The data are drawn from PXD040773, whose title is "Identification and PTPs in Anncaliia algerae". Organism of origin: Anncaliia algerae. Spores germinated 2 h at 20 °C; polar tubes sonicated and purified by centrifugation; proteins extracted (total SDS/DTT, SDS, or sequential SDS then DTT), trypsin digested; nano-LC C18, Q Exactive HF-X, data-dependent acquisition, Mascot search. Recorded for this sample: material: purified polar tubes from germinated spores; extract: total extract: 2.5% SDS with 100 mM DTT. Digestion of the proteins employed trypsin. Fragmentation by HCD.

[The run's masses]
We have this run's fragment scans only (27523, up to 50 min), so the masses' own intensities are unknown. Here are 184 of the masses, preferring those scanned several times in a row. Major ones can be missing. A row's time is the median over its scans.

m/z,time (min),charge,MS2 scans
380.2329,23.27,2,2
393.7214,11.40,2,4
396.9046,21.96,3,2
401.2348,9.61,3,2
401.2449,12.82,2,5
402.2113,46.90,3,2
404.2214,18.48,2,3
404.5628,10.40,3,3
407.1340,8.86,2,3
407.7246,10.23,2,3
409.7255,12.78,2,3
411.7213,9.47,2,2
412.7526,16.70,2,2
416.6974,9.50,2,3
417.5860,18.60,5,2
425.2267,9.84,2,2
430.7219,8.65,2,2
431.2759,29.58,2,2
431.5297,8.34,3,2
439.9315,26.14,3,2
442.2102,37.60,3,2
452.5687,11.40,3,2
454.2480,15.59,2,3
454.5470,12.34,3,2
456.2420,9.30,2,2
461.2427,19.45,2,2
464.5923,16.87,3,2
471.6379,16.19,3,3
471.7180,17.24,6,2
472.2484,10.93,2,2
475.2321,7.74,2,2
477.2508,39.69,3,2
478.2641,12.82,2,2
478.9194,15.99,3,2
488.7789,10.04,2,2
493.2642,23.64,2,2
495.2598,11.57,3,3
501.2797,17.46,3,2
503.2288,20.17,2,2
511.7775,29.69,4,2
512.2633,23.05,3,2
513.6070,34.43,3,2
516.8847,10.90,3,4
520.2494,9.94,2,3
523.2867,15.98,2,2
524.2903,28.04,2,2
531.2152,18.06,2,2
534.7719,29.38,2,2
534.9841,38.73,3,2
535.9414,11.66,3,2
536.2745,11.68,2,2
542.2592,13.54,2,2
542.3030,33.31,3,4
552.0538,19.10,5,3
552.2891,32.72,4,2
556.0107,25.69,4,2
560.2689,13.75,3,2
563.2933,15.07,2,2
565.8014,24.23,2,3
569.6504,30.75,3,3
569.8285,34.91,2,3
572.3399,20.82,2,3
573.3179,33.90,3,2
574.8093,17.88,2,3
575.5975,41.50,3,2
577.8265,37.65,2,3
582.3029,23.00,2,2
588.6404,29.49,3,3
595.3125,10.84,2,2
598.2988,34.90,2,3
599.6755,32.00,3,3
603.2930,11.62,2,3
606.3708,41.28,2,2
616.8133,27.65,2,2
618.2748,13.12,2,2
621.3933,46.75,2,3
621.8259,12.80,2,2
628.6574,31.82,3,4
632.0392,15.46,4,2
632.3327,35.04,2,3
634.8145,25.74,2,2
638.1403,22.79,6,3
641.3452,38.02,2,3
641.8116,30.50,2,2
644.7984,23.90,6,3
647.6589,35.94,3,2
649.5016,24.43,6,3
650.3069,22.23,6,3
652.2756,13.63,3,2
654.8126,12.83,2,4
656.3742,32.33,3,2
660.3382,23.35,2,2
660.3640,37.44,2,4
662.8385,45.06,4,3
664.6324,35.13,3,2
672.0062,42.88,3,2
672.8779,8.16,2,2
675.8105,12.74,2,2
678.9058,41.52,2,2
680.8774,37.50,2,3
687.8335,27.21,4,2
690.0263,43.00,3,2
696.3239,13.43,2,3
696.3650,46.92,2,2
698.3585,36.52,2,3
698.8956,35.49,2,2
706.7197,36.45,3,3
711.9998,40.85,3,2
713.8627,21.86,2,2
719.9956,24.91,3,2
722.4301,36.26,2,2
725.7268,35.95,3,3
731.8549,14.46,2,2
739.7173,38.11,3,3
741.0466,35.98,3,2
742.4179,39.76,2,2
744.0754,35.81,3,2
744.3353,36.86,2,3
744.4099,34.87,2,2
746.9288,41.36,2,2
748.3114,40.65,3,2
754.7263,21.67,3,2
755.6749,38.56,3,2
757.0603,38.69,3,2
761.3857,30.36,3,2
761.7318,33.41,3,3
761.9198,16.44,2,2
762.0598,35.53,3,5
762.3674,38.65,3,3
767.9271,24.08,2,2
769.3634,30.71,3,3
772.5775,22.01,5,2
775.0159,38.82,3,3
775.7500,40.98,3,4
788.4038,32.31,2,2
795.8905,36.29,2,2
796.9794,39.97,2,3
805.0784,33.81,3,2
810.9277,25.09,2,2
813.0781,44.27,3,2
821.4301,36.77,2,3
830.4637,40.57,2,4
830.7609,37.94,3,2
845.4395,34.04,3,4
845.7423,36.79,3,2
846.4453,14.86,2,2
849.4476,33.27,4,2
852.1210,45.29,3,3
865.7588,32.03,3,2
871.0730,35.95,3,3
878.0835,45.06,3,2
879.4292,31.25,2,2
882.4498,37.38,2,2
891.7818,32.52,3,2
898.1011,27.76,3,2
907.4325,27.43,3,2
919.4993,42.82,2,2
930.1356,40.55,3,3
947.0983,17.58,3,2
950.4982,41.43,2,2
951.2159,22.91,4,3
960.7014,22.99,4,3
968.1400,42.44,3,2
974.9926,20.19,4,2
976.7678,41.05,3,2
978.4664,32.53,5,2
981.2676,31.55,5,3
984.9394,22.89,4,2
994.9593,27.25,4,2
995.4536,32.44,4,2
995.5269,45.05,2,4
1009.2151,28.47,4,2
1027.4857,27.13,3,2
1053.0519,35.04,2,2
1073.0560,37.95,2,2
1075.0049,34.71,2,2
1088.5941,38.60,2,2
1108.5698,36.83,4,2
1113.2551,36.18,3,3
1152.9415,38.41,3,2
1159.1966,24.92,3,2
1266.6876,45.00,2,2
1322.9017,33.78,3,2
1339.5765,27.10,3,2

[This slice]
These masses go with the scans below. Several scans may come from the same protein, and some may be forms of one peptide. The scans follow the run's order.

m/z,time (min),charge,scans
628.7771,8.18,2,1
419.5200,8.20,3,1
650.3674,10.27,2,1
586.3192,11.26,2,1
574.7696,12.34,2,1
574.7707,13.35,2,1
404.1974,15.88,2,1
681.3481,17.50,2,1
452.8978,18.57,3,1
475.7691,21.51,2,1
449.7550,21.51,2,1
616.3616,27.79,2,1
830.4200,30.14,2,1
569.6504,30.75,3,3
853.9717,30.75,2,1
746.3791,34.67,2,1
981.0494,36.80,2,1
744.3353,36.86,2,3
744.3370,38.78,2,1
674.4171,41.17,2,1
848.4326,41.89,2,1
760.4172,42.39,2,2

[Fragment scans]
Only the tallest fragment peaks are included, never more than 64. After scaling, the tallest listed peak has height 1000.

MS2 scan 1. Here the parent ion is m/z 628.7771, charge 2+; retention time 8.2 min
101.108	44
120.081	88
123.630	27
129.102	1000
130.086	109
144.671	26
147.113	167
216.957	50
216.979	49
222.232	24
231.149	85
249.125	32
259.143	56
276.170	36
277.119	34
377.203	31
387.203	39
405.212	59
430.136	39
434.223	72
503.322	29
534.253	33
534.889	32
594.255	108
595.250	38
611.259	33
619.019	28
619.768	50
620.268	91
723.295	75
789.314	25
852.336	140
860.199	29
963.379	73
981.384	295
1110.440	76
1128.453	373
Peptide matches: {"KFEEEC[Carbamidomethyl]GTEK": "confident, 99%"}
Peak assignments:
129.102 y1-H2O
1128.453 y9
981.384 b8
147.113 y1
852.336 y7
130.086 y1-NH3
594.255 y5
620.268 parent-NH3 2+
120.081 imm F
1110.440 b9
723.295 y6
963.379 b8-H2O
434.223 y4
405.212 b3
259.143 b2-NH3
619.768 parent-H2O 2+
101.108 a1
387.203 b3-H2O
276.170 b2
277.119 internal FE
534.253 b4
249.125 internal FE-CO
377.203 y3

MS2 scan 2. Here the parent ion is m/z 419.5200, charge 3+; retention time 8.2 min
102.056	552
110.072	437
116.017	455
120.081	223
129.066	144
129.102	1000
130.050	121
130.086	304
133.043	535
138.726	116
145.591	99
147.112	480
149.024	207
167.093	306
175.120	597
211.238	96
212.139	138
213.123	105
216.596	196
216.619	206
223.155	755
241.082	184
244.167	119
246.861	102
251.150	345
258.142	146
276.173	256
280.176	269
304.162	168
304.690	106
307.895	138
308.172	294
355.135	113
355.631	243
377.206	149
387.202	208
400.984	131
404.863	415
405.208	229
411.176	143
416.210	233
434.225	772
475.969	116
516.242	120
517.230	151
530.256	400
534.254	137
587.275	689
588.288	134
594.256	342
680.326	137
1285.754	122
The same neutral mass as scan 1, in a different charge state and at about the same time. The peaks in common include that scan's b2, b3, b4, y1, y3, y4 and y5.
Peptide matches: {"KFEEEC[Carbamidomethyl]GTEK": "confident, 99%"}
Peak assignments:
129.102 y1-H2O
434.225 y4
102.056 imm E
133.043 imm C(cam)
147.112 y1
594.256 y5
130.086 y1-NH3
276.173 b2
416.210 y4-H2O
405.208 b3
120.081 imm F
387.202 b3-H2O
517.230 b4-NH3
377.206 y3
258.142 y2-H2O
534.254 b4
516.242 b4-H2O

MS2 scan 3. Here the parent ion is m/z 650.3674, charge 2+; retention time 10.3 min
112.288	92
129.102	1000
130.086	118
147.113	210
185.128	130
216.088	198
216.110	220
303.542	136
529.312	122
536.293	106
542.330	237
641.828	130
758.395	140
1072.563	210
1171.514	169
Peptide matches: {"KVTEQTAPNALK": "probable, 90%"}
Peak assignments:
129.102 y1-H2O
542.330 y5
1072.563 y10
147.113 y1
758.395 b7
130.086 y1-NH3

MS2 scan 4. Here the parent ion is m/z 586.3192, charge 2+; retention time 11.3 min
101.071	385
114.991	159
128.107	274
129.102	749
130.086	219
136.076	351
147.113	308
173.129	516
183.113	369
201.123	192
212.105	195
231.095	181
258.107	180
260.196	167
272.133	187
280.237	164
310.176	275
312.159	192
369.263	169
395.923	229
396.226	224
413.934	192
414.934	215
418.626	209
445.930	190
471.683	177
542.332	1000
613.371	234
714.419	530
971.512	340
Peptide matches: {"VTEQTAPNALK": "confident, 99%"}
Peak assignments:
542.332 y5
129.102 y1-H2O
714.419 y7
173.129 a2
101.071 imm Q
183.113 b2-H2O
971.512 y9
147.113 y1
613.371 y6
396.226 internal PNAL
130.086 y1-NH3
212.105 internal PN
201.123 b2
312.159 b3-H2O
258.107 internal EQ
260.196 y2

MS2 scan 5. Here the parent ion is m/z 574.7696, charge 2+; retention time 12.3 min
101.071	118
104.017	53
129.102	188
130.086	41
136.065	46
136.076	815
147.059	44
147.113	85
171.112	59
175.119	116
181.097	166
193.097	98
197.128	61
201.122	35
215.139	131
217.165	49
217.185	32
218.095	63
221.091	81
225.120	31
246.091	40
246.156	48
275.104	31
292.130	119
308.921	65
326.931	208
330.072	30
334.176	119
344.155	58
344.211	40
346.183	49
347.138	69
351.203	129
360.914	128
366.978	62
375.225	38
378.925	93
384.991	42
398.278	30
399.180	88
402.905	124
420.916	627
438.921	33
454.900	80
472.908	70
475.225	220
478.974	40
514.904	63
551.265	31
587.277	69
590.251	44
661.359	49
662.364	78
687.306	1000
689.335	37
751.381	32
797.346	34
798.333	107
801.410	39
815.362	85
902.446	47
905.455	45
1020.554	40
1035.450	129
Peptide matches: {"IGYQPDENGR": "confident, 99%"}
Peak assignments:
687.306 y6
136.076 imm Y
475.225 y4
1035.450 y9
292.130 internal YQ
334.176 b3
101.071 imm Q
175.119 y1
798.333 y7-NH3
193.097 internal GY-CO
399.180 y7-H2O 2+
815.362 y7
221.091 internal GY
171.112 b2
344.155 y6 2+
346.183 y3
590.251 y5
797.346 y7-H2O

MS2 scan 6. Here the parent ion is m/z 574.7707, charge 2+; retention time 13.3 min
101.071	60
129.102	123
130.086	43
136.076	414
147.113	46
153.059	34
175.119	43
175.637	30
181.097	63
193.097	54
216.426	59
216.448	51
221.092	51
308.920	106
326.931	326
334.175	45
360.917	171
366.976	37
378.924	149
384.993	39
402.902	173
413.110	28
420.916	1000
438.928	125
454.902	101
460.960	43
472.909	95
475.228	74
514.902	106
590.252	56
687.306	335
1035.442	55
The same precursor as scan 5. Recurring here: that scan's b3, y1, y4, y5, y6 and y9.
Peptide matches: {"IGYQPDENGR": "confident, 99%"}
Peak assignments:
136.076 imm Y
687.306 y6
475.228 y4
101.071 imm Q
590.252 y5
1035.442 y9
334.175 b3
175.119 y1

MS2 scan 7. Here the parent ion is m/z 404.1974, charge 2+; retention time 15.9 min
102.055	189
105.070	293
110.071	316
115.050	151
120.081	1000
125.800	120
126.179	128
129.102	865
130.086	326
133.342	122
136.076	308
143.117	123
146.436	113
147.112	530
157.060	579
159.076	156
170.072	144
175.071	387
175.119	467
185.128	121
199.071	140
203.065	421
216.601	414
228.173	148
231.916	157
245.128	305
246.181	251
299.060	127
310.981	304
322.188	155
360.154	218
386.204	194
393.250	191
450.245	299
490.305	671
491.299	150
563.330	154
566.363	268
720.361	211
Peptide matches: {"SDDPFVK": "probable, 95%"}
Peak assignments:
120.081 imm F
129.102 y1-H2O
490.305 y4
147.112 y1
203.065 b2
175.071 a2
130.086 y1-NH3
246.181 y2
360.154 internal DPF
720.361 y6
393.250 y3
228.173 y2-H2O

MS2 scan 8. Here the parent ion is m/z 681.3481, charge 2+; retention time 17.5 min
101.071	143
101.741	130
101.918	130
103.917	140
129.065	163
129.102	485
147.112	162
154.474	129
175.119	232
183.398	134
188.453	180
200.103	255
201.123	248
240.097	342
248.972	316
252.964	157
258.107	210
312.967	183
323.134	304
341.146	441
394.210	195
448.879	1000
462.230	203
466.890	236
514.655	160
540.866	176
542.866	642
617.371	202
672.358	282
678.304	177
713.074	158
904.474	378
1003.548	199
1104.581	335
Peptide matches: {"EQTVLLTDSNNK": "probable, 95%"}
Peak assignments:
129.102 y1-H2O
341.146 b3-H2O
904.474 y8
240.097 b2-H2O
1104.581 y10
258.107 b2
462.230 y4
1003.548 y9
678.304 y6
147.112 y1
101.071 imm Q

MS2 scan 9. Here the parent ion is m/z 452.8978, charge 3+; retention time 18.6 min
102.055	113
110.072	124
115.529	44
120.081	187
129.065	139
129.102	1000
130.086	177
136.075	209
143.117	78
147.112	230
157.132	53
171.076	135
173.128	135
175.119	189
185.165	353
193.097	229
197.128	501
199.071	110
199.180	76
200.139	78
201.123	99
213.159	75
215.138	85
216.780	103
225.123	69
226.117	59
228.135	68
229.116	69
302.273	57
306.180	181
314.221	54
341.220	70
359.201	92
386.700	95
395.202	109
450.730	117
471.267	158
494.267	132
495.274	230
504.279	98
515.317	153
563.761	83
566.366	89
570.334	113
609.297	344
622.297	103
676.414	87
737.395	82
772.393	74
Peptide matches: {"LVEDYKDVYGR": "confident, 99%"}
Peak assignments:
185.165 a2
609.297 y5
136.075 imm Y
175.119 y1
494.267 y4
450.730 y7 2+
102.055 imm E
395.202 y3
622.297 y10 2+
563.761 y9-H2O 2+
737.395 y6
213.159 b2

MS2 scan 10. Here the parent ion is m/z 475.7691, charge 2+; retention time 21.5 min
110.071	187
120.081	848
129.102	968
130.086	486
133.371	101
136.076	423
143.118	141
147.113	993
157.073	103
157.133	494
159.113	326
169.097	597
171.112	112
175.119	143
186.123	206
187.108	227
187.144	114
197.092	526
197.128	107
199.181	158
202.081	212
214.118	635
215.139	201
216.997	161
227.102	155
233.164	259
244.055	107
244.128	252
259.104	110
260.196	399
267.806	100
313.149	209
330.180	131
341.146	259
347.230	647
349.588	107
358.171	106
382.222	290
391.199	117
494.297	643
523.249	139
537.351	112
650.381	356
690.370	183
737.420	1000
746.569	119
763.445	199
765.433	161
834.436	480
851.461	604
Peptide matches: {"VNSGVFSLK": "confident, 99%"}
Peak assignments:
737.420 y7
147.113 y1
129.102 y1-H2O
120.081 imm F
347.230 y3
494.297 y4
214.118 b2
851.461 y8
197.092 b2-NH3
130.086 y1-NH3
834.436 y8-NH3
260.196 y2
650.381 y6
341.146 b4-NH3
244.128 internal SGV
202.081 internal NS
186.123 a2
330.180 a4
391.199 internal SGVF
259.104 internal NSG
358.171 b4

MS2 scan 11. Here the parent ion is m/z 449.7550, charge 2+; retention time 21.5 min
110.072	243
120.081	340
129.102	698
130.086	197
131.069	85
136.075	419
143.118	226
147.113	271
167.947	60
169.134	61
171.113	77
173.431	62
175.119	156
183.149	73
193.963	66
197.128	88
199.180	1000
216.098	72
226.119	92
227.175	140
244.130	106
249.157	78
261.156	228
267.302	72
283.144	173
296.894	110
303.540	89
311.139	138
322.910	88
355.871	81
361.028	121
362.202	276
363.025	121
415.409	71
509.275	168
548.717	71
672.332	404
Peptide matches: {"LIYFTNK": "probable, 90%"}
Peak assignments:
199.180 a2
129.102 y1-H2O
136.075 imm Y
672.332 y5
120.081 imm F
362.202 y3
147.113 y1
261.156 y2
130.086 y1-NH3
283.144 internal YF-CO
509.275 y4
227.175 b2
311.139 internal YF
244.130 y2-NH3
216.098 internal TN

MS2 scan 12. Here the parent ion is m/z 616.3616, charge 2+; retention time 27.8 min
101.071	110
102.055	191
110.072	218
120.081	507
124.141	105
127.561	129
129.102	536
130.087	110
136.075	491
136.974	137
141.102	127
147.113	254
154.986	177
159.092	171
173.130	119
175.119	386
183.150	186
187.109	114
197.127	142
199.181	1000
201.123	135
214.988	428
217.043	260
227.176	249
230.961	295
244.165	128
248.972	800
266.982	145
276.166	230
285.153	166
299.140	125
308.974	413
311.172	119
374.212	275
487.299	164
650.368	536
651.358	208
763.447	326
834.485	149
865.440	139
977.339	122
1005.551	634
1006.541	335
Peptide matches: {"LLGNAIYLAQR": "confident, 99%"}
Peak assignments:
199.181 a2
1005.551 y9
650.368 y5
136.075 imm Y
175.119 y1
763.447 y6
374.212 y3
227.176 b2
487.299 y4
834.485 y7
101.071 imm Q

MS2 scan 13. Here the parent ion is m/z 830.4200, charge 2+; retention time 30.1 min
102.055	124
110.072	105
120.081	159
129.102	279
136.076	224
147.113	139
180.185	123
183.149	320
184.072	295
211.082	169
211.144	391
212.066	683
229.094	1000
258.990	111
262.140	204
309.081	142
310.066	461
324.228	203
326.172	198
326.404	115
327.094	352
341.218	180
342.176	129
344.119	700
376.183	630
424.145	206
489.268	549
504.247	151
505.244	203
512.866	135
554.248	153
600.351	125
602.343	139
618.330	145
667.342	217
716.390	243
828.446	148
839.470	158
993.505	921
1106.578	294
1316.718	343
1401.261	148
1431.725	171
Peptide matches: {"NNDPLLYNNIINDK": "confident, 99%"}
Peak assignments:
229.094 b2
993.505 y8
344.119 b3
212.066 b2-NH3
376.183 y3
489.268 y4
211.144 internal PL
327.094 b3-NH3
1316.718 y11
183.149 internal PL-CO
1106.578 y9
129.102 y1-H2O
716.390 y6
136.076 imm Y
667.342 b6
424.145 b4-NH3
262.140 y2
324.228 internal PLL
326.172 internal DPL
341.218 internal NII
1431.725 y12
211.082 b2-H2O
554.248 b5
602.343 y5
147.113 y1
342.176 internal NNI

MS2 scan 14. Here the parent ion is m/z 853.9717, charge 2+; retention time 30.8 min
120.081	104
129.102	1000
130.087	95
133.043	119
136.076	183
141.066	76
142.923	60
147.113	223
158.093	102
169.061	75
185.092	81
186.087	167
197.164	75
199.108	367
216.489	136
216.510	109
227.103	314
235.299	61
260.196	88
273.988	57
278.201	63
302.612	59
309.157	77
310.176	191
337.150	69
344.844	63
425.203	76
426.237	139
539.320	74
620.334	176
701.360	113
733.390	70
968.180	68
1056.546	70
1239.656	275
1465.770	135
Peptide matches: {"KIPEPSLQIIYDYK": "probable, 90%"}
Peak assignments:
129.102 y1-H2O
1239.656 y10
147.113 y1
310.176 y2
136.076 imm Y
620.334 y10 2+
426.237 internal PSLQ
1465.770 y12
701.360 y5
130.087 y1-NH3
425.203 y3
539.320 internal PSLQI
733.390 y12 2+

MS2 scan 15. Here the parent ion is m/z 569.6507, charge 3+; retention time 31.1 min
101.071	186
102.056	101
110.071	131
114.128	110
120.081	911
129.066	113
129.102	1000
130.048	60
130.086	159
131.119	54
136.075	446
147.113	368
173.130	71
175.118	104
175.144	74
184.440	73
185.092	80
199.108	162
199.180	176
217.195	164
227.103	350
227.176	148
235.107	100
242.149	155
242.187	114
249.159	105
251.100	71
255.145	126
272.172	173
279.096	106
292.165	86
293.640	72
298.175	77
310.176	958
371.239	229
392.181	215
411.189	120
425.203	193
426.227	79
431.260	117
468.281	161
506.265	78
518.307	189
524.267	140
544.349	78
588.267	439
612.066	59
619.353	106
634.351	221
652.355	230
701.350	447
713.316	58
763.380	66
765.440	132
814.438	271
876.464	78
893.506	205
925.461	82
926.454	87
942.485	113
The same neutral mass as scan 14, at another charge and at about the same time. Recurring here: scan 14's y1, y2, y3 and y5.
Peptide matches: {"KIPEPSLQIIYDYK": "confident, 99%"}
Peak assignments:
129.102 y1-H2O
310.176 y2
701.350 y5
136.075 imm Y
588.267 y4
147.113 y1
814.438 y6
652.355 b6
634.351 b6-H2O
392.181 internal IYD
893.506 b8
425.203 y3
101.071 imm Q
468.281 b4
130.086 y1-NH3
524.267 internal PEPSL
765.440 b7
411.189 internal PEPS
242.187 b2
942.485 y7
102.056 imm E
292.165 y2-H2O
925.461 y7-NH3
298.175 internal PSL

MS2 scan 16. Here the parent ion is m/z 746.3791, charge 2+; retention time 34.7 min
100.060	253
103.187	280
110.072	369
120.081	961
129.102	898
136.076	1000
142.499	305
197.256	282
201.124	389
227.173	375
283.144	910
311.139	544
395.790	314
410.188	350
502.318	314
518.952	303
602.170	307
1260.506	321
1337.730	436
Peptide matches: unassigned

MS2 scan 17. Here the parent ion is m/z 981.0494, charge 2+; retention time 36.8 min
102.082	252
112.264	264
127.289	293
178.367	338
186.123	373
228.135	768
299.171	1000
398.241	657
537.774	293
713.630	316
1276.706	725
Peptide matches: {"NIAVSTVPTLVSNELIYK": "possible, 60%"}
Peak assignments:
299.171 b3
228.135 b2
1276.706 y11
398.241 b4

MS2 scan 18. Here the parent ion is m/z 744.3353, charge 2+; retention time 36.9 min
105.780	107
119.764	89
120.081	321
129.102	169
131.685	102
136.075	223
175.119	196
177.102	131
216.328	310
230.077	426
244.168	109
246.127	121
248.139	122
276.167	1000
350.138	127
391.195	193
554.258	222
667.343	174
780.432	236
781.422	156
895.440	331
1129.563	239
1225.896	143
Peptide matches: {"DNESFDLIYDTR": "confident, 99%"}
Peak assignments:
276.167 y2
230.077 b2
895.440 y7
120.081 imm F
1129.563 y9
780.432 y6
136.075 imm Y
554.258 y4
175.119 y1
391.195 y3
667.343 y5
350.138 internal SFD

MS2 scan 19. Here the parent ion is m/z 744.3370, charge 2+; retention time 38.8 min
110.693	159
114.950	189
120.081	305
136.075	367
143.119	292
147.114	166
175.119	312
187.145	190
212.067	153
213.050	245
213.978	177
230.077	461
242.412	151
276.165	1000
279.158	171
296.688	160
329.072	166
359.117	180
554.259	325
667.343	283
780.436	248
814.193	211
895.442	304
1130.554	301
Same precursor as scan 18, but 2 min later. The peaks in common include that scan's b2, y1, y2, y4, y5, y6 and y7.
Peptide matches: {"DNESFDLIYDTR": "confident, 99%"}
Peak assignments:
276.165 y2
230.077 b2
136.075 imm Y
554.259 y4
175.119 y1
120.081 imm F
895.442 y7
667.343 y5
780.436 y6
213.050 b2-NH3
359.117 b3
212.067 b2-H2O

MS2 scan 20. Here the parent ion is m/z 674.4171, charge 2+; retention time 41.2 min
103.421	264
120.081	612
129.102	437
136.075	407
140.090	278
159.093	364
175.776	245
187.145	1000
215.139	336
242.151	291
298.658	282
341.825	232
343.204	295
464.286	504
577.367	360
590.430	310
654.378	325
Peptide matches: {"TLQTITLLGFLK": "probable, 90%"}
Peak assignments:
187.145 a2
120.081 imm F
464.286 y4
129.102 y1-H2O
577.367 y5
215.139 b2
343.204 b3
242.151 internal LQ

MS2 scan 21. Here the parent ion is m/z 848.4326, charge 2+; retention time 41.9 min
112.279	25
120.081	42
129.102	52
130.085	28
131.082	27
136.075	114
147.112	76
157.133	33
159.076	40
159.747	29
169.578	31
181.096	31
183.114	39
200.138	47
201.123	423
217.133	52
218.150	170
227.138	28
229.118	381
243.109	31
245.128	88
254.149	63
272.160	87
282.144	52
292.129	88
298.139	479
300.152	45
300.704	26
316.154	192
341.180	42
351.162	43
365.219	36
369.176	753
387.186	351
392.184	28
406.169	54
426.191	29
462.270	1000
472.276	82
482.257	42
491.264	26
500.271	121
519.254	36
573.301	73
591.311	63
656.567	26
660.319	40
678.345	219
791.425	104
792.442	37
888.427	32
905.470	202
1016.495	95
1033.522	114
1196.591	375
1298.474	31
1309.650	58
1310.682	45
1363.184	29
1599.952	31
Peptide matches: {"DLSAIYQNLSEPFAK": "confident, 99%"}
Peak assignments:
462.270 y4
369.176 b4-H2O
298.139 b3-H2O
201.123 a2
229.118 b2
1196.591 y10
387.186 b4
678.345 y6
905.470 y8
316.154 b3
218.150 y2
500.271 b5
1033.522 y9
136.075 imm Y
791.425 y7
1016.495 y9-NH3
292.129 internal YQ
245.128 internal PF
272.160 internal LSA
472.276 a5
147.112 y1
573.301 y5-H2O
254.149 internal LSA-H2O
591.311 y5
406.169 internal YQN
129.102 y1-H2O
217.133 internal PF-CO
200.138 y2-H2O
482.257 b5-H2O
120.081 imm F
159.076 internal SA
365.219 y3
519.254 internal IYQN
243.109 internal QN
130.085 y1-NH3
131.082 internal SA-CO

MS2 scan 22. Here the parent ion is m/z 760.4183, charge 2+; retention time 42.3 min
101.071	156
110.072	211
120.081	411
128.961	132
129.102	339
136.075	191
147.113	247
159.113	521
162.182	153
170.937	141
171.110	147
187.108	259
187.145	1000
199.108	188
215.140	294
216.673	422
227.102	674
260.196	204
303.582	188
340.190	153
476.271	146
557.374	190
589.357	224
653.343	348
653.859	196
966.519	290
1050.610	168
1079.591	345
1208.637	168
Peptide matches: {"TIPELETFISELK": "confident, 99%"}
Peak assignments:
187.145 a2
227.102 internal PE
120.081 imm F
653.343 y11 2+
1079.591 y9
129.102 y1-H2O
215.140 b2
966.519 y8
147.113 y1
589.357 y5
260.196 y2
199.108 internal PE-CO
1208.637 y10
476.271 y4

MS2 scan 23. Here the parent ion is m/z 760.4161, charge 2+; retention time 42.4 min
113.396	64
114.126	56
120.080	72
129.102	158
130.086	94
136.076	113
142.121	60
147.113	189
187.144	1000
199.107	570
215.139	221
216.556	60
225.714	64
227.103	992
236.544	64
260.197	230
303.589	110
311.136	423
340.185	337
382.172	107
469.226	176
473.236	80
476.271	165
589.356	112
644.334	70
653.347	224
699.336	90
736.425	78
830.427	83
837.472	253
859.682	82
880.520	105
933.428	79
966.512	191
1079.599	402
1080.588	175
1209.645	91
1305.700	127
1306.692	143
Same precursor as scan 22 and at about the same time. The peaks in common include that scan's b2, y1, y2, y4, y5, y8, y9 and y11 2+.
Peptide matches: {"TIPELETFISELK": "confident, 99%"}
Peak assignments:
187.144 a2
227.103 internal PE
199.107 internal PE-CO
1079.599 y9
340.185 internal IPE
837.472 y7
260.197 y2
653.347 y11 2+
215.139 b2
966.512 y8
147.113 y1
469.226 internal PELE
476.271 y4
129.102 y1-H2O
1306.692 y11 isotope
1305.700 y11
589.356 y5
130.086 y1-NH3
736.425 y6
120.080 imm F

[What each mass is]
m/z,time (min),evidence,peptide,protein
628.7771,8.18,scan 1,KFEEEC[Carbamidomethyl]GTEK,Uncharacterized protein (A0A059EZX6)
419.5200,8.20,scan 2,KFEEEC[Carbamidomethyl]GTEK,Uncharacterized protein (A0A059EZX6)
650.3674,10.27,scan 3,KVTEQTAPNALK,Bromo domain-containing protein (A0A059EYC7)
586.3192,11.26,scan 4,VTEQTAPNALK,Bromo domain-containing protein (A0A059EYC7)
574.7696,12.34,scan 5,IGYQPDENGR,Uncharacterized protein (A0A059EZX6)
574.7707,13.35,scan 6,IGYQPDENGR,Uncharacterized protein (A0A059EZX6)
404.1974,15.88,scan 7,SDDPFVK,Signal recognition particle receptor subunit beta (A0A059F5F9)
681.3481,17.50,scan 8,EQTVLLTDSNNK,CNH domain-containing protein (A0A059EZR0)
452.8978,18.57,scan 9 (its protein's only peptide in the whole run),LVEDYKDVYGR,Proteasome alpha-type subunits domain-containing protein (A0A059F5C7) (rests on one peptide)
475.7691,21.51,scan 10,VNSGVFSLK,40S ribosomal protein S8 (A0A059F1A0)
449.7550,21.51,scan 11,LIYFTNK,CNH domain-containing protein (A0A059EZR0)
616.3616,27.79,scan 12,LLGNAIYLAQR,Bromo domain-containing protein (A0A059EYC7)
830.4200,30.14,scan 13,NNDPLLYNNIINDK,40S ribosomal protein S8 (A0A059F1A0)
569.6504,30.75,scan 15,KIPEPSLQIIYDYK,Bromo domain-containing protein (A0A059EYC7)
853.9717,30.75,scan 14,KIPEPSLQIIYDYK,Bromo domain-containing protein (A0A059EYC7)
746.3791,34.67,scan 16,unlabelled,-
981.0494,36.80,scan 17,NIAVSTVPTLVSNELIYK (uncertain),"Signal recognition particle receptor subunit beta (A0A059F5F9), if the peptide is right"
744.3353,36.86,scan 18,DNESFDLIYDTR,Uncharacterized protein (A0A059EZX6)
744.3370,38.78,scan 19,DNESFDLIYDTR,Uncharacterized protein (A0A059EZX6)
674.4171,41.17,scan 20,TLQTITLLGFLK,Uncharacterized protein (A0A059F139)
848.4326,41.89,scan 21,DLSAIYQNLSEPFAK,Bromo domain-containing protein (A0A059EYC7)
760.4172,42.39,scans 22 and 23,TIPELETFISELK,Ribosomal protein L29 (A0A059EZB9)

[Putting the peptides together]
- Scans 1, 2, 5, 6, 18 and 19: 3 peptides of Uncharacterized protein (H312_02034, A0A059EZX6). These scans cover residues 243-252, 432-441 and 449-460 of its 479 residues.
- Scans 3, 4, 12, 14, 15 and 21: 5 peptides of Bromo domain-containing protein (H312_02738, A0A059EYC7). These scans cover residues 1046-1059, 1077-1102 and 1139-1150 of its 1156 residues.
- Scans 8 and 11: 2 peptides of CNH domain-containing protein (H312_02199, A0A059EZR0). These scans cover residues 156-167 and 223-229 of its 333 residues.
- Scans 10 and 13: 2 peptides of 40S ribosomal protein S8 (H312_01716, A0A059F1A0). These scans cover residues 60-68 and 120-133 of its 170 residues.